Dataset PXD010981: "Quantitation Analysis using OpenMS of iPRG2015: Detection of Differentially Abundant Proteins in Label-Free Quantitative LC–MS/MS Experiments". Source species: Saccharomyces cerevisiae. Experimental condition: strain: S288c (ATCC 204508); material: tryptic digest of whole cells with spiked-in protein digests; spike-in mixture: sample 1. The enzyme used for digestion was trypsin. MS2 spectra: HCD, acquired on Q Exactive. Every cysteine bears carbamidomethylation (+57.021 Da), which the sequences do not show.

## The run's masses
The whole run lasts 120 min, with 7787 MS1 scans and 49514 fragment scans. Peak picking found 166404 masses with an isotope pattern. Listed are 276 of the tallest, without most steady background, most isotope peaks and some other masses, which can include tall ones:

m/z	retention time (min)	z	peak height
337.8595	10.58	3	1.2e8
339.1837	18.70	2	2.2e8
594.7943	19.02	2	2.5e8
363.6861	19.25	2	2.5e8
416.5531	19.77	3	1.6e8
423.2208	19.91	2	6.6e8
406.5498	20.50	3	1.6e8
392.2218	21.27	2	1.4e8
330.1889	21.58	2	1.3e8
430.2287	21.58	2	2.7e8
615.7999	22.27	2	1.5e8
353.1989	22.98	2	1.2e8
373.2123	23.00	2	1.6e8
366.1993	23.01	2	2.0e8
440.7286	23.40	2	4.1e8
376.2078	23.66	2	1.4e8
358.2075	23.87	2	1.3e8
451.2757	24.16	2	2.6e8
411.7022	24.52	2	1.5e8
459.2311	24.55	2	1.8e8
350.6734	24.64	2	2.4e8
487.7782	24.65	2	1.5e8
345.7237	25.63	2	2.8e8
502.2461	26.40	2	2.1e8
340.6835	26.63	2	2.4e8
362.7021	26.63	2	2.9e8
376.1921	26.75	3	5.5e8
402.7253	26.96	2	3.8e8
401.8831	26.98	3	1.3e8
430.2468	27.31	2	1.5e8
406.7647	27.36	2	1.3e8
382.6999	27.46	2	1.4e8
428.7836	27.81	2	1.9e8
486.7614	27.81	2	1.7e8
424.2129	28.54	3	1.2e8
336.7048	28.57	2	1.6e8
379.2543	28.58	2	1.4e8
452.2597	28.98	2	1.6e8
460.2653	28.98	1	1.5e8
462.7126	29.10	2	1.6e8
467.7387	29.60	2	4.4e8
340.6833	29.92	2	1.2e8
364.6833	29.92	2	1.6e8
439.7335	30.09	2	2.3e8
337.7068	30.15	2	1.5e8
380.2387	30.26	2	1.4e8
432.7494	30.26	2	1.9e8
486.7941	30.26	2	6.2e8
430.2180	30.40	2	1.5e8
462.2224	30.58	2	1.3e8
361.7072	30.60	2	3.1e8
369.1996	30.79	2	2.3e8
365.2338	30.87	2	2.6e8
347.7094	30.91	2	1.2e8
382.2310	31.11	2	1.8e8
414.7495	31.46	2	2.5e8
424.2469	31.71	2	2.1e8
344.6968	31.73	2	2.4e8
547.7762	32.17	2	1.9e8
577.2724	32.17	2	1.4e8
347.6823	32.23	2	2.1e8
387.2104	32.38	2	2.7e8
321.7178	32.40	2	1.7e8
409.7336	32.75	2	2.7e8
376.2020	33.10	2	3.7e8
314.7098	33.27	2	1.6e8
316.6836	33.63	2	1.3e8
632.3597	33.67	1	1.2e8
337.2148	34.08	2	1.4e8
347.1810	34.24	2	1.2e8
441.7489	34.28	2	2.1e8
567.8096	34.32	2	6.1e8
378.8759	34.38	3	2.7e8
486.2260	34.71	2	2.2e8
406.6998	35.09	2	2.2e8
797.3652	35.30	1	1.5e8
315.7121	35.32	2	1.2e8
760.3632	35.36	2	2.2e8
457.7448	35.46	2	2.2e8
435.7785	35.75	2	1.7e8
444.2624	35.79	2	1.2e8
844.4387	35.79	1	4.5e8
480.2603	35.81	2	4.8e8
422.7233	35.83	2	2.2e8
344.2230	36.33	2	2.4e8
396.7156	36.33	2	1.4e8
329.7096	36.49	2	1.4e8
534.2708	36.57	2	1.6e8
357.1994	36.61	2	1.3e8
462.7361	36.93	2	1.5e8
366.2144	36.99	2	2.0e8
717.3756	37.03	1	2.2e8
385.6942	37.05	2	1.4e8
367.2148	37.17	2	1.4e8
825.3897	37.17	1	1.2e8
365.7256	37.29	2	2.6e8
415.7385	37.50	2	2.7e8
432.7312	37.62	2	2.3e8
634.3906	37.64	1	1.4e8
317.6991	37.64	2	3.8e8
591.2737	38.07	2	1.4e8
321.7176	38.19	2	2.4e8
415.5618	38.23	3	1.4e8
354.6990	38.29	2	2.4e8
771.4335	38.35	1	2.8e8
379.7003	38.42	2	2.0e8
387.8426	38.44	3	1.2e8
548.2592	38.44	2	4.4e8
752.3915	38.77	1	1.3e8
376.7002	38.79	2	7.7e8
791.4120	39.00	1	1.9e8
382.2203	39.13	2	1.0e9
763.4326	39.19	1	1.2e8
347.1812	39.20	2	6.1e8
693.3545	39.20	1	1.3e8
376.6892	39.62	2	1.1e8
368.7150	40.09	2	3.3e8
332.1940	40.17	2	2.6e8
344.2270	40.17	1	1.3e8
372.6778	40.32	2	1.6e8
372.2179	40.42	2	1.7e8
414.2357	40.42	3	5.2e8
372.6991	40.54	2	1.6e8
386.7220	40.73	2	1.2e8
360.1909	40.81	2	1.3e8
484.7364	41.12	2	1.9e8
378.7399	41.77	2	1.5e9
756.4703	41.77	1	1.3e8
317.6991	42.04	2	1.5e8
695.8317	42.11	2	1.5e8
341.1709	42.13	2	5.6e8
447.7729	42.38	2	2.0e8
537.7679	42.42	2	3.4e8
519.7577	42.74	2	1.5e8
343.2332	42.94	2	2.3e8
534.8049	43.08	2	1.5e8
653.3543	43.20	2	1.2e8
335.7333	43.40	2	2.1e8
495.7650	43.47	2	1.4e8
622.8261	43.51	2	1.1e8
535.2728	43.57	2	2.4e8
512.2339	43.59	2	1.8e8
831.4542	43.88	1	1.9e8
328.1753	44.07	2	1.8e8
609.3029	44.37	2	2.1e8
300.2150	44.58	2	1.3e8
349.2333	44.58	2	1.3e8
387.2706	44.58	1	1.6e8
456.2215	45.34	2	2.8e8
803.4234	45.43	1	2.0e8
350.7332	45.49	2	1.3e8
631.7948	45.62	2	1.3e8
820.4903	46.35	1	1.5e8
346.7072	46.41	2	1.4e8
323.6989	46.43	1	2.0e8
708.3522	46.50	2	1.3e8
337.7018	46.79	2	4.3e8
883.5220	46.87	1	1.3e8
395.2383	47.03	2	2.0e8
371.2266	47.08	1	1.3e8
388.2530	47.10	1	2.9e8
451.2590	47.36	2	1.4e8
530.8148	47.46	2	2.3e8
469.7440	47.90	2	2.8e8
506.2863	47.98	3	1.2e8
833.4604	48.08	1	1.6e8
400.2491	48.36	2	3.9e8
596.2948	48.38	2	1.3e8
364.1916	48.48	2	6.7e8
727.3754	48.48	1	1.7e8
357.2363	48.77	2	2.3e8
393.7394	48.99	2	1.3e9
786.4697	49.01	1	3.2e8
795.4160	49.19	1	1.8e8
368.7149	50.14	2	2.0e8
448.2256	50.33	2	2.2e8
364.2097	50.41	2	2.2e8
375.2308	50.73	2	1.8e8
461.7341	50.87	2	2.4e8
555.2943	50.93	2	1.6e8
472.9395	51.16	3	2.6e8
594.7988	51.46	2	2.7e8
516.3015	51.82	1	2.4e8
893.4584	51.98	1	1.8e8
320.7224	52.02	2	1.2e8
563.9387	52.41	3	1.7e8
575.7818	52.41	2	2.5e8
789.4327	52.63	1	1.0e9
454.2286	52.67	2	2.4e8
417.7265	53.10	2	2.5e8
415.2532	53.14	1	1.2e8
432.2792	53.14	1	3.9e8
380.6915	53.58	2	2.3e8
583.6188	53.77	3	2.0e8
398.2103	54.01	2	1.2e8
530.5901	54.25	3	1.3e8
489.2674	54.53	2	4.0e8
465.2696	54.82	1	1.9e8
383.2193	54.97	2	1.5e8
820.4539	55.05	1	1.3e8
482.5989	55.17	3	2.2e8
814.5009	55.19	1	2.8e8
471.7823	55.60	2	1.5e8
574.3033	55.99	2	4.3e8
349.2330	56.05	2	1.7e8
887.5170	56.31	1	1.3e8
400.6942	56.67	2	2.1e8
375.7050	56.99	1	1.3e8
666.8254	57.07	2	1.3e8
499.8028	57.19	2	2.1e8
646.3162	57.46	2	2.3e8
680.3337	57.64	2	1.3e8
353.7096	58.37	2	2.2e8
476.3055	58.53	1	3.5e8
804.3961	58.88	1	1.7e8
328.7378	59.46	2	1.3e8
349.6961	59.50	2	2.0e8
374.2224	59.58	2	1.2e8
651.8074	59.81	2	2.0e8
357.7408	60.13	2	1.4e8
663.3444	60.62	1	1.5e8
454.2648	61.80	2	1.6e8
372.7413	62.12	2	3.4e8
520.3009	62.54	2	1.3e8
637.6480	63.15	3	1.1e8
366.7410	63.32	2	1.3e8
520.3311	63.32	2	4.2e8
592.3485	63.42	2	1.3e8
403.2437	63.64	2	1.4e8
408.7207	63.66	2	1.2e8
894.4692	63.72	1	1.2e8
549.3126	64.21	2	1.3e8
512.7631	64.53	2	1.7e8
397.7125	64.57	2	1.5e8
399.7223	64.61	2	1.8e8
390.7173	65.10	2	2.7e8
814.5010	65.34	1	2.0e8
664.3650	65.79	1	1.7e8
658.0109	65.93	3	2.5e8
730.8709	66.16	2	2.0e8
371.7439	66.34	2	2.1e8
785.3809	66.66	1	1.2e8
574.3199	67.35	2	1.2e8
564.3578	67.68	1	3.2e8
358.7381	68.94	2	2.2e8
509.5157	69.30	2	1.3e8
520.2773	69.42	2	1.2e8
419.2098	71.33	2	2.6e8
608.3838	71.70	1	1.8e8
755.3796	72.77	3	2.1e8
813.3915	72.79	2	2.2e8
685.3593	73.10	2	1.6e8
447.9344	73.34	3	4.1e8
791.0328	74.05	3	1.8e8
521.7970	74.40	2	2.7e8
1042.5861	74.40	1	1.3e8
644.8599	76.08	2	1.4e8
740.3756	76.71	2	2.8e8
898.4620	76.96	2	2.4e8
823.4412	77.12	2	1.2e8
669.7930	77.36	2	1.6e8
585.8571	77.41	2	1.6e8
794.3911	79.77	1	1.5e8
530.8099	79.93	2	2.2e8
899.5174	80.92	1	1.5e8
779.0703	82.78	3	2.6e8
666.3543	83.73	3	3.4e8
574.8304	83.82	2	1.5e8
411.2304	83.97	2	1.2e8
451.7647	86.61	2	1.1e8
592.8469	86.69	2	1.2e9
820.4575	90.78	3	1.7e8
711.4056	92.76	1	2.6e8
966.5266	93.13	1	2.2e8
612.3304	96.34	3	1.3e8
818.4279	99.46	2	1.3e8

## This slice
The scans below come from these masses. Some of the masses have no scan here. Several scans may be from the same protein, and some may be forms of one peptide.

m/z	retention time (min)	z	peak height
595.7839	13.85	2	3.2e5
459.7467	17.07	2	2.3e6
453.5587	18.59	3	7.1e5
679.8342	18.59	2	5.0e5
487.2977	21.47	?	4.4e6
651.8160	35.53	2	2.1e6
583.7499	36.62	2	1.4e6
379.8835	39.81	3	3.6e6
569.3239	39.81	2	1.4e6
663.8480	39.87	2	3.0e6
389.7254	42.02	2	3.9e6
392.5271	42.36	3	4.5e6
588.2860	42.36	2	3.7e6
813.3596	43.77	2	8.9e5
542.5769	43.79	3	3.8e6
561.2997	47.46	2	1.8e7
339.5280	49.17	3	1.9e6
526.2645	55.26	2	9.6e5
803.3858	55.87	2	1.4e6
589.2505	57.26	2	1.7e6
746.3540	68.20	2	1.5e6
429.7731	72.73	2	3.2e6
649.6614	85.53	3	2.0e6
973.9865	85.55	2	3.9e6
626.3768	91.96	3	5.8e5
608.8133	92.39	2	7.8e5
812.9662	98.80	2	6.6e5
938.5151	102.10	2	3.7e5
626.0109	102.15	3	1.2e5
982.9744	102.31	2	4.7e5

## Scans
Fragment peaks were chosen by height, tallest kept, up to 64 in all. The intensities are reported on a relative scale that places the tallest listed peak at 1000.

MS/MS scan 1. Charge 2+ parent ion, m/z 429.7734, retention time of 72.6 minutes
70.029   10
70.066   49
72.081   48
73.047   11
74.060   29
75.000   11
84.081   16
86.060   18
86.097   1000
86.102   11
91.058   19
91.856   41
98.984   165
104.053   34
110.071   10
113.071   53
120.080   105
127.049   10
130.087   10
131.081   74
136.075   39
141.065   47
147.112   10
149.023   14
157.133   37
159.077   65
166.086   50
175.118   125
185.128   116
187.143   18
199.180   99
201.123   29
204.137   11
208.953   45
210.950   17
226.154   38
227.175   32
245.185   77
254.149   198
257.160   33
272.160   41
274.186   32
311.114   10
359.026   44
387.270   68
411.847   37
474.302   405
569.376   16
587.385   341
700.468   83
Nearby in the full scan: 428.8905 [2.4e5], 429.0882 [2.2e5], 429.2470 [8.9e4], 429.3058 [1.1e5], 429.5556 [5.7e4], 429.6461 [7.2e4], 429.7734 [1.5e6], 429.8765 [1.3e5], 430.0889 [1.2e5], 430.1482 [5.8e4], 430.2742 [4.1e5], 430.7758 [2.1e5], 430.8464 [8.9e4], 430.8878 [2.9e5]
Peak labels: 175.118 y1, 274.186 y2, 387.270 y3, 474.302 y4, 587.385 y5, 700.468 y6, 159.077 b2, 272.160 b3, 257.160 y2-NH3, 569.376 y5-H2O, 141.065 b2-H2O, 254.149 b3-H2O, 131.081 a2, 199.180 internal IL-CO, 201.123 internal LS, 227.175 internal IL, 72.081 Imm-V, 74.060 Imm-T, 86.097 Imm-L/I
Plausible peptides:
1. GTILSLVR | 99%
Protein: Probable mannosyltransferase KTR4 (KTR4, P38131)

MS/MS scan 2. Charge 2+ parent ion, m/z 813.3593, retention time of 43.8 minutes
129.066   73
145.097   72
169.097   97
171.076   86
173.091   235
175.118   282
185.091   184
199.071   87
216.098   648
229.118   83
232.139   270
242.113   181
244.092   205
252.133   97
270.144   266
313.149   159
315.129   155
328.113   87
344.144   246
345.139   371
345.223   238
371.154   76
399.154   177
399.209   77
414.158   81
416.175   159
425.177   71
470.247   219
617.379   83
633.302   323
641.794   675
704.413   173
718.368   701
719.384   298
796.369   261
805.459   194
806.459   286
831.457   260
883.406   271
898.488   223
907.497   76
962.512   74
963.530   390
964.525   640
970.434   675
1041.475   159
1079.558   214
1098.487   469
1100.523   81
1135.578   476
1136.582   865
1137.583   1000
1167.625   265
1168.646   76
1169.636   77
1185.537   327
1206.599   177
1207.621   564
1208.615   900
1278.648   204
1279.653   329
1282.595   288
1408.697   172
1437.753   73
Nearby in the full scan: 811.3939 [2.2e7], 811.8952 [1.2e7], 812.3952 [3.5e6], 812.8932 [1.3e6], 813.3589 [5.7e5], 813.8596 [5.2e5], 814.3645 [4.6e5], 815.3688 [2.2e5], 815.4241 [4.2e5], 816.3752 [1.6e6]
Peak labels: 175.118 y1, 399.209 y3, 470.247 y4, 633.302 y5, 796.369 y6, 883.406 y7, 970.434 y8, 1041.475 y9, 1098.487 y10, 1185.537 y11, 1282.595 y12, 641.794 y12++, 229.118 b2, 344.144 b3, 216.098 internal SGA, 242.113 internal PSG, 313.149 internal PSGA, 328.113 internal DDP
Plausible peptides:
1. LDDPSGASSYYASHR | 99%
Protein: LAS seventeen-binding protein 3 (LSB3, P43603)

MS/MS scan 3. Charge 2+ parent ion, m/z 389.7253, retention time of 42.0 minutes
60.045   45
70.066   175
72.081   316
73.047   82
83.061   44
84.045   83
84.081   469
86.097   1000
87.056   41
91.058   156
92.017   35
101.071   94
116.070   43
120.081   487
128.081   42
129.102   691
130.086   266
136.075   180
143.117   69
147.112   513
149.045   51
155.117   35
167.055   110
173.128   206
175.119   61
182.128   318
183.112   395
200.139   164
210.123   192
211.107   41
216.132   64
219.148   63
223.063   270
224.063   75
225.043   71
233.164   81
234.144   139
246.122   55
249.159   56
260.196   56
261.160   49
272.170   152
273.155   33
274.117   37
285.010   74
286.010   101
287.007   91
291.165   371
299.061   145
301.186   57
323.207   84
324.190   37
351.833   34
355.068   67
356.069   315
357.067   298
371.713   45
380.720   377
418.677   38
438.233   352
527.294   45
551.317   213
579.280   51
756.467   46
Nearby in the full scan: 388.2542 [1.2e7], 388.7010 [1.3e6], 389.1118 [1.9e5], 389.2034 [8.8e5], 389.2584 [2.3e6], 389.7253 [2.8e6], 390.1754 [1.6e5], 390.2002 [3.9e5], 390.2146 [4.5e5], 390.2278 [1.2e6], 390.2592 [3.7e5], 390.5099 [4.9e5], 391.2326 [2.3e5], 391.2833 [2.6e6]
Peak labels: 147.112 y1, 234.144 y2, 291.165 y3, 438.233 y4, 551.317 y5, 129.102 y1-H2O, 130.086 y1-NH3, 216.132 y2-H2O, 273.155 y3-H2O, 210.123 b2-H2O, 211.107 b2-NH3, 323.207 b3-H2O, 324.190 b3-NH3, 527.294 b5-H2O, 101.071 a1, 200.139 a2, 380.720 p-H2O++, 233.164 internal LF-CO, 261.160 internal LF, 60.045 Imm-S, 72.081 Imm-V, 84.045 Imm-Q-NH3, 84.081 Imm-K-NH3, 86.097 Imm-L/I, 120.081 Imm-F
Plausible peptides:
1. QVLFGSK | 99%
Protein: Uncharacterized protein YBR053C (YBR053C, P38235)

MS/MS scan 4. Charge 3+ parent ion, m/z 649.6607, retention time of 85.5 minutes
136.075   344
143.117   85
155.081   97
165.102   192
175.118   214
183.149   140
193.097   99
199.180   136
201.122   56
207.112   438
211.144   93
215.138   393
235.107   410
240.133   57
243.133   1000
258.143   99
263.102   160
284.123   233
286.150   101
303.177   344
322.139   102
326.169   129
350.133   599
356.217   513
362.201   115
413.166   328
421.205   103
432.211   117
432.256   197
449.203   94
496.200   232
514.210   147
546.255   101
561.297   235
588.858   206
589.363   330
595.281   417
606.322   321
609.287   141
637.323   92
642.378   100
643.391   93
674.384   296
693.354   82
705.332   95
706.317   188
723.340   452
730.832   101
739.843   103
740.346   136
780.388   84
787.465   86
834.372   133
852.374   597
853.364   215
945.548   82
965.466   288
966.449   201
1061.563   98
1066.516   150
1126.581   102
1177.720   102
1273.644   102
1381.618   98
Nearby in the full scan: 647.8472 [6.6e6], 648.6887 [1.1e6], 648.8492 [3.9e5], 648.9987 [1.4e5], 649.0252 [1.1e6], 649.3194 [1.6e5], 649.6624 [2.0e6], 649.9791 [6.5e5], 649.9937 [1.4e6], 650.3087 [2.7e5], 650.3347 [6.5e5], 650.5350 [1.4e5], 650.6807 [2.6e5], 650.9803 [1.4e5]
Peak labels: 175.118 y1, 303.177 y2, 595.281 y4, 723.340 y5, 852.374 y6, 965.466 y7, 1066.516 y8, 1381.618 y11, 739.843 y12++, 243.133 b2, 356.217 b3, 286.150 y2-NH3, 705.332 y5-H2O, 706.317 y5-NH3, 834.372 y6-H2O, 730.832 y12-H2O++, 215.138 a2, 155.081 internal PG, 183.149 internal IP-CO, 211.144 internal IP, 284.123 internal PGE, 413.166 internal PGEE, 514.210 internal PGEET, 136.075 Imm-Y, 740.346 y12++ isotope
Plausible peptides:
1. LEIIPGEETLEQYEQR | 99%
Protein: Phosphoribosylglycinamide formyltransferase (ADE8, P04161)

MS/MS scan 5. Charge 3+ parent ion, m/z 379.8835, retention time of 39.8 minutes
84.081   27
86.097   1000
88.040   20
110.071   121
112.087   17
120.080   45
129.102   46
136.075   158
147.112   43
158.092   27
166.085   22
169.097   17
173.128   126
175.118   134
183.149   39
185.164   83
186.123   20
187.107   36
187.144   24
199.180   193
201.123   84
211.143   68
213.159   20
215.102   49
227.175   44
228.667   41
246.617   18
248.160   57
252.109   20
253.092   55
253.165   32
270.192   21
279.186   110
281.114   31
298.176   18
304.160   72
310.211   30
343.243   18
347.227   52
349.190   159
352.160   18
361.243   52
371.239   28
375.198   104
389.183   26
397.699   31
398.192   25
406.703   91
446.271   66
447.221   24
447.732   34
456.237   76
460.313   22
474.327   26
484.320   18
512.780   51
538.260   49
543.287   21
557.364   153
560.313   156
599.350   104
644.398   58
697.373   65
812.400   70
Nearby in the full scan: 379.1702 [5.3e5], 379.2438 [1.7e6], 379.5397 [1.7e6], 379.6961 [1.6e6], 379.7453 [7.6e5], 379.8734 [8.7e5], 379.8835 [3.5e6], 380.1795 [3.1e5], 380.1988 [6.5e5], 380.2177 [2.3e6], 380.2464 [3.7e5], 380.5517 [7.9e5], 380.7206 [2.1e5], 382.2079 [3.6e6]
Peak labels: 175.118 y1, 446.271 y4, 560.313 y5, 697.373 y6, 349.190 y6++, 812.400 y7, 406.703 y7++, 456.237 y8++, 512.780 y9++, 227.175 b2, 158.092 y1-NH3, 270.192 y2-H2O, 543.287 y5-NH3, 397.699 y7-H2O++, 398.192 y7-NH3++, 199.180 a2, 185.164 internal LV-CO, 187.107 internal VD-CO, 213.159 internal LV, 215.102 internal VD, 252.109 internal HN, 253.092 internal DH, 352.160 internal VDH, 86.097 Imm-L/I, 88.040 Imm-D, 110.071 Imm-H, 112.087 Imm-R-NH3
Plausible peptides:
1. ILVDHNSALR | 99%
Protein: Cell division control protein 73 (CDC73, Q06697)
Likely co-fragmented peptide: ISPLVTK, 2+, precursor 379.24. Ions: 147.112 y1, 201.123 b2, 248.160 y2, 298.176 b3, 347.227 y3, 460.313 y4, 557.364 y5, 644.398 y6

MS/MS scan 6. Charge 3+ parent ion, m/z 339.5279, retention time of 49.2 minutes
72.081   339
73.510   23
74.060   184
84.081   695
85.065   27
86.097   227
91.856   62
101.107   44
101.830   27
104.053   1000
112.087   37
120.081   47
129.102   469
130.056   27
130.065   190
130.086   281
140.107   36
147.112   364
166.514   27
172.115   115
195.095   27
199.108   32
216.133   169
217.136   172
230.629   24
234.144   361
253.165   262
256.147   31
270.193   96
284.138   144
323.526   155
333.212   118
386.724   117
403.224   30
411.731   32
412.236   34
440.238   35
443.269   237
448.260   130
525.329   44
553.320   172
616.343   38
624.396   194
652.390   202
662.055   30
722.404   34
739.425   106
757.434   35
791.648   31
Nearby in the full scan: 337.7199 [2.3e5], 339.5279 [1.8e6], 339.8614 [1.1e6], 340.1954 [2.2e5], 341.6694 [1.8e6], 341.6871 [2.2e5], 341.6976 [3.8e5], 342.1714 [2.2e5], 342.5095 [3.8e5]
Peak labels: 147.112 y1, 74.060 y1++, 234.144 y2, 333.212 y3, 616.343 y5, 386.724 y6++, 443.269 y7++, 129.102 y1-H2O, 130.086 y1-NH3, 216.133 y2-H2O, 217.136 a2, 270.193 internal LR, 284.138 internal PW, 440.238 internal RPW, 553.320 internal LRPW, 72.081 Imm-V, 84.081 Imm-K-NH3, 86.097 Imm-L/I, 101.107 Imm-K, 104.053 Imm-M, 112.087 Imm-R-NH3
Plausible peptides:
1. MLRPWVSK | 99%
Protein: Vacuolar serine-type carboxypeptidase ATG42 (ATG42, P38109)

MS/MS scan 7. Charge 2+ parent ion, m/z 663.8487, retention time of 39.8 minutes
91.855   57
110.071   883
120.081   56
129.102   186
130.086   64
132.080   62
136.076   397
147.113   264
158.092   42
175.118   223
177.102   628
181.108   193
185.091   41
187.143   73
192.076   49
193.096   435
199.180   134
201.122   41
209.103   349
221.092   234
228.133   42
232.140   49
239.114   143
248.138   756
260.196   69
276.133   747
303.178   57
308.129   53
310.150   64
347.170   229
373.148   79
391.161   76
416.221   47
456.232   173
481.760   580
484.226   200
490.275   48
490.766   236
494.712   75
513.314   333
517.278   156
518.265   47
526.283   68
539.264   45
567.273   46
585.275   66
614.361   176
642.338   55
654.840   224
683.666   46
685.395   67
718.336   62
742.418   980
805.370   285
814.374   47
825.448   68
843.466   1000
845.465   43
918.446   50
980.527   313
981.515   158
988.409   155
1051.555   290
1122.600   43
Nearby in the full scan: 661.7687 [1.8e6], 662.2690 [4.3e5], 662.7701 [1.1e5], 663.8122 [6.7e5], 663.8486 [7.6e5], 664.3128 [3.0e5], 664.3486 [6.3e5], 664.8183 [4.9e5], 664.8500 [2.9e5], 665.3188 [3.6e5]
Peak labels: -
Plausible peptides: unassigned

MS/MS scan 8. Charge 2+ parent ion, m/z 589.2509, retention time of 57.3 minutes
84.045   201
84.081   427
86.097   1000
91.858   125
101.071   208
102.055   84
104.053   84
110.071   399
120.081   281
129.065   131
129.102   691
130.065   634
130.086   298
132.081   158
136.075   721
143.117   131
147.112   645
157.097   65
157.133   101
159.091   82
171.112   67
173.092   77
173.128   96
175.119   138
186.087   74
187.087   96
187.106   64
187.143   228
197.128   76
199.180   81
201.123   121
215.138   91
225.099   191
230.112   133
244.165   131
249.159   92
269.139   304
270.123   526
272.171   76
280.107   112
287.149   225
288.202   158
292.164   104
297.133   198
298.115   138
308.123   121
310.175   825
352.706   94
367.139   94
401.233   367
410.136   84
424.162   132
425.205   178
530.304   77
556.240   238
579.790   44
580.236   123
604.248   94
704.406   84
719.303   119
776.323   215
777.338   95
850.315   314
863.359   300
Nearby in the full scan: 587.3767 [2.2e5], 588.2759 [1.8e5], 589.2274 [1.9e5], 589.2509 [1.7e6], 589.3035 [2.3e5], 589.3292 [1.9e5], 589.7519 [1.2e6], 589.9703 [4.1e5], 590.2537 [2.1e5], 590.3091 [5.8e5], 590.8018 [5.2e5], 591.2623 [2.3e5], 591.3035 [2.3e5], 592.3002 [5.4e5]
Peak labels: 147.112 y1, 310.175 y2, 425.205 y3, 556.240 y4, 719.303 y5, 776.323 y6, 863.359 y7, 129.102 y1-H2O, 130.086 y1-NH3, 292.164 y2-H2O, 297.133 b2-H2O, 298.115 b2-NH3, 604.248 b5-H2O, 850.315 b7-H2O, 101.071 a1, 287.149 a2, 308.123 internal SGY, 410.136 internal YMD, 84.045 Imm-Q-NH3, 84.081 Imm-K-NH3, 104.053 Imm-M, 136.075 Imm-Y, 159.091 Imm-W
Plausible peptides:
1. QWSGYMDYK | 99%
Protein: Vacuolar serine-type carboxypeptidase ATG42 (ATG42, P38109)

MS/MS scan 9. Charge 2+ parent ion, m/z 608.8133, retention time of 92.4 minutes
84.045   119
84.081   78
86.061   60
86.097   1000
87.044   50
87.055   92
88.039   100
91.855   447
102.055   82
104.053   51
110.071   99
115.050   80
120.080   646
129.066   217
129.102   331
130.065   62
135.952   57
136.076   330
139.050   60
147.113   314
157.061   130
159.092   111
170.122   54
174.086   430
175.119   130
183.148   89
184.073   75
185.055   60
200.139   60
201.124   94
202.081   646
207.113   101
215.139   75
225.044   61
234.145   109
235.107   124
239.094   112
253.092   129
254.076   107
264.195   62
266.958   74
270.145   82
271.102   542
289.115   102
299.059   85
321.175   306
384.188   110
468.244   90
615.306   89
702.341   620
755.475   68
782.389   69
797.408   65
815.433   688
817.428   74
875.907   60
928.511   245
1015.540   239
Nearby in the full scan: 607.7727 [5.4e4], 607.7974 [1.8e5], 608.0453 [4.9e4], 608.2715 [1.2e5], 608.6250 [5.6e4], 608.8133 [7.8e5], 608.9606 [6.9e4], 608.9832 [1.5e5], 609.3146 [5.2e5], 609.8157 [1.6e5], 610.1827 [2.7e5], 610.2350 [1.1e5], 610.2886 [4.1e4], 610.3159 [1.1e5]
Peak labels: 147.113 y1, 234.145 y2, 321.175 y3, 468.244 y4, 615.306 y5, 702.341 y6, 815.433 y7, 928.511 y8, 1015.540 y9, 202.081 b2, 289.115 b3, 129.102 y1-H2O, 797.408 y7-H2O, 184.073 b2-H2O, 185.055 b2-NH3, 271.102 b3-H2O, 384.188 b4-H2O, 87.055 a1, 174.086 a2, 201.124 internal SI, 207.113 internal SF-CO, 235.107 internal SF, 84.081 Imm-K-NH3, 86.097 Imm-L/I, 120.080 Imm-F
Plausible peptides:
1. NSSILSFFSSK | 99%
Protein: BEM1-interacting protein 1 (BOI1, P38041)

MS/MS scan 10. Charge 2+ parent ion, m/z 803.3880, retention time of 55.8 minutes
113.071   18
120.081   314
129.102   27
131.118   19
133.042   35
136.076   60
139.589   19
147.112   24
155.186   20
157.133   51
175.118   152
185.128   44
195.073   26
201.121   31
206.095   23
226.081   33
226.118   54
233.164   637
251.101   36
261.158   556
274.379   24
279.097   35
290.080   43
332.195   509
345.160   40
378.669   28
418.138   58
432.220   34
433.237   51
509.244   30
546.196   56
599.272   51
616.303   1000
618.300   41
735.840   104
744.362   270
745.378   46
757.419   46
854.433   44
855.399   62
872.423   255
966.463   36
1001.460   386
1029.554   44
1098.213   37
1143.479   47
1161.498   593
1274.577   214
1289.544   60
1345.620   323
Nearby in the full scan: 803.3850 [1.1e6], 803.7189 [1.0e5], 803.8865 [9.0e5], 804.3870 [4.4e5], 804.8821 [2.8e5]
Peak labels: 175.118 y1, 432.220 y3, 616.303 y5, 744.362 y6, 872.423 y7, 1001.460 y8, 1161.498 y9, 1274.577 y10, 1345.620 y11, 261.158 b2, 332.195 b3, 599.272 y5-NH3, 855.399 y7-NH3, 1143.479 y9-H2O, 233.164 a2, 157.133 internal IA-CO, 185.128 internal IA, 226.118 internal QP, 290.080 internal CE, 345.160 internal ALC, 418.138 internal CEQ, 546.196 internal CEQQ, 120.081 Imm-F, 133.042 Imm-C(cam)
Plausible peptides:
1. FIALCEQQPSQER | 99%
Protein: Mediator of RNA polymerase II transcription subunit 16 (SIN4, P32259)

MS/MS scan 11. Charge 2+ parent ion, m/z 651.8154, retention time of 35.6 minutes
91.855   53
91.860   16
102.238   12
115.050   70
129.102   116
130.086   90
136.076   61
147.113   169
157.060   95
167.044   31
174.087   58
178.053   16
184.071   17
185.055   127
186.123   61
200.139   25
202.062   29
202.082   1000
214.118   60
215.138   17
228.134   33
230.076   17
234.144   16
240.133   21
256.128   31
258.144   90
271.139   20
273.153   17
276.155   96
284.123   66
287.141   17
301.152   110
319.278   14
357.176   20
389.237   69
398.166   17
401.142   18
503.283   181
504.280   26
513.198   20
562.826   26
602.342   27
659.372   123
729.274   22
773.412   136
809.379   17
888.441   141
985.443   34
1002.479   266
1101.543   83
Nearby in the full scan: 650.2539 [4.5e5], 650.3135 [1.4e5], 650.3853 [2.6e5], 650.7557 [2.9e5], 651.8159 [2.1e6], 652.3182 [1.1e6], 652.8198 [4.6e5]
Peak labels: 147.113 y1, 276.155 y2, 389.237 y3, 503.283 y4, 602.342 y5, 659.372 y6, 773.412 y7, 888.441 y8, 1002.479 y9, 1101.543 y10, 202.082 b2, 301.152 b3, 129.102 y1-H2O, 130.086 y1-NH3, 258.144 y2-H2O, 985.443 y9-NH3, 184.071 b2-H2O, 185.055 b2-NH3, 284.123 b3-NH3, 398.166 b4-NH3, 513.198 b5-NH3, 174.087 a2, 273.153 a3, 186.123 internal NV-CO, 200.139 internal NL-CO, 214.118 internal NV, 228.134 internal NL, 230.076 internal ND, 271.139 internal NGV, 357.176 internal NLE, 401.142 internal NDNG
Plausible peptides:
1. SNVNDNGVNLEK | 99%
Protein: Altered inheritance of mitochondria protein 24, mitochondrial (AIM24, P47127)

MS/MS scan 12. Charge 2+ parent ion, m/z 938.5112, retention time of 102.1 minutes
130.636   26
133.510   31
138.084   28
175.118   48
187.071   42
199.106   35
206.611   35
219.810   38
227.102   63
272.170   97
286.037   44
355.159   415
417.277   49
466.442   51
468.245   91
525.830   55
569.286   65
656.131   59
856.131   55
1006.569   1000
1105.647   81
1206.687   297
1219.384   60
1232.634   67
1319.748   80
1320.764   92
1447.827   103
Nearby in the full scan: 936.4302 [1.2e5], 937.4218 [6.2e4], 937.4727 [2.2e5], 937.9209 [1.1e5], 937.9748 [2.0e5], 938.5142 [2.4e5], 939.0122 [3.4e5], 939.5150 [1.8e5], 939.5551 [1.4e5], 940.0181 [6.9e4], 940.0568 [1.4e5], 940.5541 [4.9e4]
Peak labels: 175.118 y1, 272.170 y2, 1006.569 y8, 1105.647 y9, 1206.687 y10, 1319.748 y11, 1447.827 y12, 199.106 internal TP, 227.102 internal PE, 355.159 internal PEQ, 468.245 internal PEQI
Plausible peptides:
1. TTPEQITVPTYIFIPR | 90%
Protein: Ergosteryl-beta-glucosidase (EGH1, P40566)

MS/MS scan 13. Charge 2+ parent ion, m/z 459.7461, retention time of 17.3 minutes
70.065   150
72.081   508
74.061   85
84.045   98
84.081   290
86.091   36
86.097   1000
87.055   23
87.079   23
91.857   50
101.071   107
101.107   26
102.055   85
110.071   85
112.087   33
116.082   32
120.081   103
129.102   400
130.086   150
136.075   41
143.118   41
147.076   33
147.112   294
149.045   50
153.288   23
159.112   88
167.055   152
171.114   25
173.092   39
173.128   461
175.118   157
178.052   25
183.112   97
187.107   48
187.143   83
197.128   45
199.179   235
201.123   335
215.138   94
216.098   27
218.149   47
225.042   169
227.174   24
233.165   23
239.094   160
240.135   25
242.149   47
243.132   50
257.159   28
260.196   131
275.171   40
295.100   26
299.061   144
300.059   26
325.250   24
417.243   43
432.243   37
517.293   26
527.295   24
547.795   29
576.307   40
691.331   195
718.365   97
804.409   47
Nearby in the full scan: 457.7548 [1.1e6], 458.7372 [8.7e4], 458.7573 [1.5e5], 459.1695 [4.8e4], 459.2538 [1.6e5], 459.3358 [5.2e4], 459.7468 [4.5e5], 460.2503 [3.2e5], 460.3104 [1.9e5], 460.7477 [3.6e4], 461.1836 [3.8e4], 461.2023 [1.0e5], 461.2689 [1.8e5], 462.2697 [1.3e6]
Peak labels: 147.112 y1, 218.149 y2, 517.293 y5, 718.365 y7, 201.123 b2, 129.102 y1-H2O, 130.086 y1-NH3, 183.112 b2-H2O, 74.061 a1, 173.128 a2, 70.065 Imm-P, 72.081 Imm-V, 84.081 Imm-K-NH3, 87.055 Imm-N, 101.107 Imm-K
Plausible peptides:
1. TVSNPTTAK | 45%
Protein: Protein BIM1 (BIM1, P40013), if the peptide is right

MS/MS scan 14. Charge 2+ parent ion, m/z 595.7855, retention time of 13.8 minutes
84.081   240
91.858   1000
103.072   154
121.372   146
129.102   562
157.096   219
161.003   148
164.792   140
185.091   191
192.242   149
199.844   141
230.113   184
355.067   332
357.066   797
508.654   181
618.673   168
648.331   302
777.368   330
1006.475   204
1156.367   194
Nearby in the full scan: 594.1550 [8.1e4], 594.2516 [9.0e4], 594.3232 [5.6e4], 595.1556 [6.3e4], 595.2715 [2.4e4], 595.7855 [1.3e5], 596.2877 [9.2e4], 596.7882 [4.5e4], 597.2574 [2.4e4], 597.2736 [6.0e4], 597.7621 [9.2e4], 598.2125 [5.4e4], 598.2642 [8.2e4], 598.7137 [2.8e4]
Peak labels: 648.331 y7, 777.368 y8, 1006.475 y10, 185.091 b2, 129.102 y1-H2O, 157.096 a2, 84.081 Imm-K-NH3
Plausible peptides:
1. SPTQESGNSGVK | 90%
Protein: BEM1-interacting protein 1 (BOI1, P38041)

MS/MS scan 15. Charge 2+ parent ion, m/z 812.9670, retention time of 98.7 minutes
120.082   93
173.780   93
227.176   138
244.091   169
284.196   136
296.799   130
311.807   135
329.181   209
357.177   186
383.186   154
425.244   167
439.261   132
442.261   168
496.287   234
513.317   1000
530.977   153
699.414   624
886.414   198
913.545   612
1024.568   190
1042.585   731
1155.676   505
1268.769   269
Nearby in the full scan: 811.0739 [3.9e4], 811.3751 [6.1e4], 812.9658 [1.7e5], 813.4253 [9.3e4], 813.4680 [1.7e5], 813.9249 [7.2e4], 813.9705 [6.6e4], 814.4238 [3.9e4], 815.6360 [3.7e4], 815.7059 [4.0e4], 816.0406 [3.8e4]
Peak labels: 513.317 y4, 699.414 y6, 913.545 y8, 1042.585 y9, 1155.676 y10, 1268.769 y11, 244.091 b3, 357.177 b4, 496.287 y4-NH3, 1024.568 y9-H2O, 329.181 a4, 227.176 internal IL, 284.196 internal GIL
Plausible peptides:
1. ADGILLETISVPQIR | 99%
Protein: Exosome complex exonuclease RRP6 (RRP6, Q12149)

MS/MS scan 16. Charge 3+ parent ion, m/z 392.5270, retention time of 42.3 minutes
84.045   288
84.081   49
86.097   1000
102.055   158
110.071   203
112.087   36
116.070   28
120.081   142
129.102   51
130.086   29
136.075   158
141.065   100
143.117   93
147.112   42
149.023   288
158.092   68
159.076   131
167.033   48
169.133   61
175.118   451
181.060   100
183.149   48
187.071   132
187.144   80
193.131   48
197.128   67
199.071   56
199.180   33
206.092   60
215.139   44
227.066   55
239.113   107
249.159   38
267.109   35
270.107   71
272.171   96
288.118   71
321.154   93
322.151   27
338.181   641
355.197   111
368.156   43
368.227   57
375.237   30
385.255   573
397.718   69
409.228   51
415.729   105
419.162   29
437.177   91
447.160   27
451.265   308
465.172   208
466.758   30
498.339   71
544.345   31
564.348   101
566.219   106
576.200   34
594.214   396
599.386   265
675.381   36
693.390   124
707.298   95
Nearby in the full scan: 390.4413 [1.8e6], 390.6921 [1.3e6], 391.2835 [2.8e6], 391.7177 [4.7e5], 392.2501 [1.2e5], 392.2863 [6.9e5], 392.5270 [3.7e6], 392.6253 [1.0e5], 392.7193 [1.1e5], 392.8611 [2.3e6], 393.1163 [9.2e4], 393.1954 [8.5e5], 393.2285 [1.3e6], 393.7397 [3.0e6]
Peak labels: 175.118 y1, 338.181 y2, 451.265 y3, 564.348 y4, 693.390 y5, 415.729 y6++, 158.092 y1-NH3, 321.154 y2-NH3, 675.381 y5-H2O, 227.066 b2-H2O, 465.172 b4-H2O, 594.214 b5-H2O, 707.298 b6-H2O, 102.055 a1, 239.113 internal TH, 267.109 internal HE, 368.156 internal THE, 84.045 Imm-E-H2O, 86.097 Imm-L/I, 110.071 Imm-H, 112.087 Imm-R-NH3, 136.075 Imm-Y
Plausible peptides:
1. EDTHELLYR | 99%
Protein: Multisite-specific tRNA:(cytosine-C(5))-methyltransferase (NCL1, P38205)

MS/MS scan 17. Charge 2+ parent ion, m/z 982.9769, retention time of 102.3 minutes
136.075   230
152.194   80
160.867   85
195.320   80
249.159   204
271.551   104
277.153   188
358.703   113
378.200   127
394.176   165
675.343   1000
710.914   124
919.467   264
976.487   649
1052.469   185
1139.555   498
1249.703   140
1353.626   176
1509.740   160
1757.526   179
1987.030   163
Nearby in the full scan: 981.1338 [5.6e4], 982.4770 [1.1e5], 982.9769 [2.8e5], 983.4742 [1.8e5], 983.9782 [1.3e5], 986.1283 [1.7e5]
Peak labels: 394.176 y3, 675.343 y6, 919.467 y8, 976.487 y9, 1139.555 y10, 1353.626 y12, 277.153 b2, 378.200 b3, 249.159 a2, 136.075 Imm-Y
Plausible peptides:
1. YLTSFDVYGPFPALCSK | 99%
Protein: Rab proteins geranylgeranyltransferase component A (MRS6, P32864)

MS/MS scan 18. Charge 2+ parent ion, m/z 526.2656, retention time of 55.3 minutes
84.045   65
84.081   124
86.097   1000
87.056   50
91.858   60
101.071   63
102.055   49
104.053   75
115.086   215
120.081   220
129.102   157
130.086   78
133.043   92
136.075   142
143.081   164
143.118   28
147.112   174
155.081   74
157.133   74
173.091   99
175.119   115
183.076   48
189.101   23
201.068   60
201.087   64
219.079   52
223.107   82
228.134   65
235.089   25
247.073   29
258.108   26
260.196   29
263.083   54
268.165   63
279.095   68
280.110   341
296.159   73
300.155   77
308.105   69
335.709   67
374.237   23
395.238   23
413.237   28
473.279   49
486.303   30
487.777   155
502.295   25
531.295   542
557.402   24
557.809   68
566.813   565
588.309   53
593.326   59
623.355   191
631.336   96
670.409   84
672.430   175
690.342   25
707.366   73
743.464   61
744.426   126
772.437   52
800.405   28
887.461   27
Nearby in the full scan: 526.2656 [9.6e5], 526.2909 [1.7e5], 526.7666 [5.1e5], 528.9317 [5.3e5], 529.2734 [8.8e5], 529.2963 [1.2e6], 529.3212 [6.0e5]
Peak labels: 147.112 y1, 260.196 y2, 374.237 y3, 502.295 y4, 631.336 y5, 744.426 y6, 308.105 b2, 129.102 y1-H2O, 130.086 y1-NH3, 133.043 a1, 280.110 a2, 84.045 Imm-E-H2O, 84.081 Imm-K-NH3, 86.097 Imm-L/I, 87.056 Imm-N, 101.071 Imm-Q, 102.055 Imm-E, 120.081 Imm-F
Plausible peptides:
1. CFLEQNLK | 99%
Protein: Protein ARG5,6, mitochondrial (ARG5,6, Q01217)

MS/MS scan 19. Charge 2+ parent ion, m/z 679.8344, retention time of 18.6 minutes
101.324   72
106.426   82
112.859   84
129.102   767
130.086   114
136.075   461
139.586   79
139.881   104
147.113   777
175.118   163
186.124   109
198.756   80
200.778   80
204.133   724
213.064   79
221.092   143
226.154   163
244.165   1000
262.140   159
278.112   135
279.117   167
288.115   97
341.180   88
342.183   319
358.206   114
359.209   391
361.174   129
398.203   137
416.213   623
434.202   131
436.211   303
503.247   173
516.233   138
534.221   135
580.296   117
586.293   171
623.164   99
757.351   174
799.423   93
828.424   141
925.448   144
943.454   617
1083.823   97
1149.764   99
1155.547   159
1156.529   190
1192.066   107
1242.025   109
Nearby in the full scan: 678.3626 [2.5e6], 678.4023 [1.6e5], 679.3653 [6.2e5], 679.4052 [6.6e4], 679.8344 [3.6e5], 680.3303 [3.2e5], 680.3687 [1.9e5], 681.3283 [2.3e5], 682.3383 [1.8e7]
Peak labels: 147.113 y1, 204.133 y2, 416.213 y4, 503.247 y5, 586.293 b5, 757.351 b7, 943.454 b9, 1155.547 b11, 129.102 y1-H2O, 130.086 y1-NH3, 186.124 y2-H2O, 398.203 y4-H2O, 925.448 b9-H2O
Plausible peptides:
1. LRSNDGNVSPDGK | 99%
Protein: Uncharacterized protein YBR053C (YBR053C, P38235)

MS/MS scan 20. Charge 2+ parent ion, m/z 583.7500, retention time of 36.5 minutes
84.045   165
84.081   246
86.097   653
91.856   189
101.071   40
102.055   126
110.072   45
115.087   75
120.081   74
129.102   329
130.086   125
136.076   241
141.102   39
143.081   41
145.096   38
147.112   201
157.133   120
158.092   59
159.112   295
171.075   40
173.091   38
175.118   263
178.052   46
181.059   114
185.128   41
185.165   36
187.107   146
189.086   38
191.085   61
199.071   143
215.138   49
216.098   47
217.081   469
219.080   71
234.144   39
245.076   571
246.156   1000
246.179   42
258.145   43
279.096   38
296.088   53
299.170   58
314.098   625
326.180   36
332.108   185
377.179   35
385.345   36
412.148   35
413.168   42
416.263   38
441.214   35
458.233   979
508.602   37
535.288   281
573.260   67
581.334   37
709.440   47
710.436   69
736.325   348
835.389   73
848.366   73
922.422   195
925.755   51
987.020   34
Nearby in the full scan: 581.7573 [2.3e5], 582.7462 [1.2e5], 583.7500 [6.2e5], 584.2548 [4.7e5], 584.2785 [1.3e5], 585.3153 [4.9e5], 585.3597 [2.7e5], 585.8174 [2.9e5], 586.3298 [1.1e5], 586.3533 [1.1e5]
Peak labels: 175.118 y1, 246.156 y2, 458.233 y4, 573.260 y5, 736.325 y6, 835.389 y7, 922.422 y8, 245.076 b2, 332.108 b3, 158.092 y1-NH3, 314.098 b3-H2O, 413.168 b4-H2O, 217.081 a2, 159.112 internal SV-CO, 187.107 internal SV, 279.096 internal YD, 84.045 Imm-E-H2O, 102.055 Imm-E, 136.076 Imm-Y
Plausible peptides:
1. DESVYDPDAR | 99%
Protein: Protein BIM1 (BIM1, P40013)

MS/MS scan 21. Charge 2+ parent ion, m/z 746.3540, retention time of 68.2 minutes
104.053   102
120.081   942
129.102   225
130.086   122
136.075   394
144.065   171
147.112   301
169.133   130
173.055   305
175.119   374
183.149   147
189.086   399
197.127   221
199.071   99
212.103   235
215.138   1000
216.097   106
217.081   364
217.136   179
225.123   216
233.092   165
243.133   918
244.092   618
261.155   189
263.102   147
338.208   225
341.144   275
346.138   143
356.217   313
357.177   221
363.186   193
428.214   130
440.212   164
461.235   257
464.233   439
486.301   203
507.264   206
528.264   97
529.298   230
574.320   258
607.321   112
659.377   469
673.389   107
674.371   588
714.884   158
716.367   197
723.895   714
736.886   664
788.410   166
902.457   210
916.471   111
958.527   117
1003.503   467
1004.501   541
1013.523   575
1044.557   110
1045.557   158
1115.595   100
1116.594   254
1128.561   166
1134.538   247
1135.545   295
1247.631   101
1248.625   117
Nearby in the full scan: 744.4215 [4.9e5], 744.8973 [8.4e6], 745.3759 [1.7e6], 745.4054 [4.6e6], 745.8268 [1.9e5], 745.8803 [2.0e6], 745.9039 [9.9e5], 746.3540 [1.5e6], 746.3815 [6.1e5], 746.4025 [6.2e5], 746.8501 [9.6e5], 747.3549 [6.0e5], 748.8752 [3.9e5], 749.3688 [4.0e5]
Peak labels: 147.112 y1, 261.155 y2, 461.235 y4, 574.320 y5, 673.389 y6, 916.471 y8, 1013.523 y9, 507.264 y9++, 1128.561 y10, 217.081 b2, 129.102 y1-H2O, 130.086 y1-NH3, 199.071 b2-H2O, 346.138 b3-H2O, 189.086 a2, 341.144 internal PNE, 428.214 internal LAEN, 440.212 internal PNEV, 120.081 Imm-F
Plausible peptides:
1. DTFDPNEVLAENK | 90%
Protein: Probable mannosyltransferase KTR4 (KTR4, P38131)

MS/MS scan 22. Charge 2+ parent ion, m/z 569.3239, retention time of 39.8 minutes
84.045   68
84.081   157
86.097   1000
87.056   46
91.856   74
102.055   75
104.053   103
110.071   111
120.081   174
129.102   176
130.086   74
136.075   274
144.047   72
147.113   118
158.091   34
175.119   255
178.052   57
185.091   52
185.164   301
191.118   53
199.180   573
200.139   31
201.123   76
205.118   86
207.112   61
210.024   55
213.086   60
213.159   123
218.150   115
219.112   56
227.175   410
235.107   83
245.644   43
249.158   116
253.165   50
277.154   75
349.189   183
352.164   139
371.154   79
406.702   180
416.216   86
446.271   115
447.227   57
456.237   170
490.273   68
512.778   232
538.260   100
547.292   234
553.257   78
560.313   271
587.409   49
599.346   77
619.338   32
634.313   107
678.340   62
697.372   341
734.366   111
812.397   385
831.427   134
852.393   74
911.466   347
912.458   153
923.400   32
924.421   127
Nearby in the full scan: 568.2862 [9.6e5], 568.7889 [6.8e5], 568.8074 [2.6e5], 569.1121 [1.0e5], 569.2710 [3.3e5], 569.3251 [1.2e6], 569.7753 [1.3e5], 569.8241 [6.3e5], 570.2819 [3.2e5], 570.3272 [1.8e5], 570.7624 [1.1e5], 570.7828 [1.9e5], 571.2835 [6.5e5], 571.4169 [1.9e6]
The same neutral mass as scan 5, in a different charge state and at about the same time. Recurring here: scan 5's y4, y5, y6, y6++, y7, y7++, y8++ and y9++.
Peak labels: 175.119 y1, 446.271 y4, 560.313 y5, 697.372 y6, 349.189 y6++, 812.397 y7, 406.702 y7++, 911.466 y8, 456.237 y8++, 512.778 y9++, 227.175 b2, 158.091 y1-NH3, 447.227 y8-H2O++, 199.180 a2, 185.164 internal LV-CO, 213.159 internal LV, 86.097 Imm-L/I, 87.056 Imm-N, 110.071 Imm-H
Plausible peptides:
1. ILVDHNSALR | 99%
Protein: Cell division control protein 73 (CDC73, Q06697)

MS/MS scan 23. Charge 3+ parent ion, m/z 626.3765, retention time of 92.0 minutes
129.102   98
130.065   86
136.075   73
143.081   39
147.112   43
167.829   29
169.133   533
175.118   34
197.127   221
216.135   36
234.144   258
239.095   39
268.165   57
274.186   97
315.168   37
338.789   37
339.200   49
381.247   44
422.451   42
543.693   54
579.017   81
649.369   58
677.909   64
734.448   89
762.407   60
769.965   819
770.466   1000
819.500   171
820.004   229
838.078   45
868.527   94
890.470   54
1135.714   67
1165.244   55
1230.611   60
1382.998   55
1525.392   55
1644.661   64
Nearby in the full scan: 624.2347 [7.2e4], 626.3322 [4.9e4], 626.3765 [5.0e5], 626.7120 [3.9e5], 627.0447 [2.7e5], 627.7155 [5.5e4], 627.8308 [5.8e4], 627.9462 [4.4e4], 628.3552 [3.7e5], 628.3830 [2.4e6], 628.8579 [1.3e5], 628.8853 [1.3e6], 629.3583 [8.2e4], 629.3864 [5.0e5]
Peak labels: 147.112 y1, 234.144 y2, 677.909 y13++, 734.448 y14++, 769.965 y15++, 819.500 y16++, 579.017 y17+++, 143.081 b2, 339.200 b4, 129.102 y1-H2O, 216.135 y2-H2O, 268.165 internal APV, 381.247 internal PVAI, 770.466 y15++ isotope, 820.004 y16++ isotope
Plausible peptides:
1. AAPVAIIRPLIGATEAVSK | 90%
Protein: Autophagy-related protein 2 (ATG2, A6ZRK1)

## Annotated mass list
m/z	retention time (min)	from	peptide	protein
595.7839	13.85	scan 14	SPTQESGNSGVK	BOI1
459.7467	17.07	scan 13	TVSNPTTAK (only a guess)	BIM1, if the peptide is right
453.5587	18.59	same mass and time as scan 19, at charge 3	LRSNDGNVSPDGK	YBR053C
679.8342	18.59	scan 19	LRSNDGNVSPDGK	YBR053C
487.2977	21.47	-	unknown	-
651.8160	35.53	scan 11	SNVNDNGVNLEK	AIM24
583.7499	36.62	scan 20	DESVYDPDAR	BIM1
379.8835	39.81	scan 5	ILVDHNSALR	CDC73
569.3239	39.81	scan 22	ILVDHNSALR	CDC73
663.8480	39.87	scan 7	unknown	-
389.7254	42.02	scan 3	QVLFGSK	YBR053C
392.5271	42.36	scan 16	EDTHELLYR	NCL1
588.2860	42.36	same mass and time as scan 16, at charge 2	EDTHELLYR	NCL1
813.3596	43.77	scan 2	LDDPSGASSYYASHR	LSB3
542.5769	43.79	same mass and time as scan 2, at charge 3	LDDPSGASSYYASHR	LSB3
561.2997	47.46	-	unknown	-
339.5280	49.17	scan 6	MLRPWVSK	ATG42
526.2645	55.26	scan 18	CFLEQNLK	ARG5,6
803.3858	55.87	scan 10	FIALCEQQPSQER	SIN4
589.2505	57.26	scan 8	QWSGYMDYK	ATG42
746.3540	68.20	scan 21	DTFDPNEVLAENK	KTR4
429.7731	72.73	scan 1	GTILSLVR	KTR4
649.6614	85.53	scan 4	LEIIPGEETLEQYEQR	ADE8
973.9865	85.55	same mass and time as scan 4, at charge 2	LEIIPGEETLEQYEQR	ADE8
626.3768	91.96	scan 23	AAPVAIIRPLIGATEAVSK	ATG2
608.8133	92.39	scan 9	NSSILSFFSSK	BOI1
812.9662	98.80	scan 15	ADGILLETISVPQIR	RRP6
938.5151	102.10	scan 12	TTPEQITVPTYIFIPR	EGH1
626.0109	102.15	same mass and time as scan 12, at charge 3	TTPEQITVPTYIFIPR	EGH1
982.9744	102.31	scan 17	YLTSFDVYGPFPALCSK	MRS6

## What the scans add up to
- Scans 1 and 21: 2 peptides of Probable mannosyltransferase KTR4 (KTR4, P38131). These scans cover residues 91-103 and 135-142 of its 464 residues.
- Scans 3 and 19: 2 peptides of Uncharacterized protein YBR053C (YBR053C, P38235). These scans cover residues 108-114 and 147-159 of its 358 residues.
- Scans 6 and 8: 2 peptides of Vacuolar serine-type carboxypeptidase ATG42 (ATG42, P38109). These scans cover residues 93-101 and 442-449 of its 508 residues.
- Scans 9 and 14: 2 peptides of BEM1-interacting protein 1 (BOI1, P38041). These scans cover residues 86-97 and 588-598 of its 980 residues.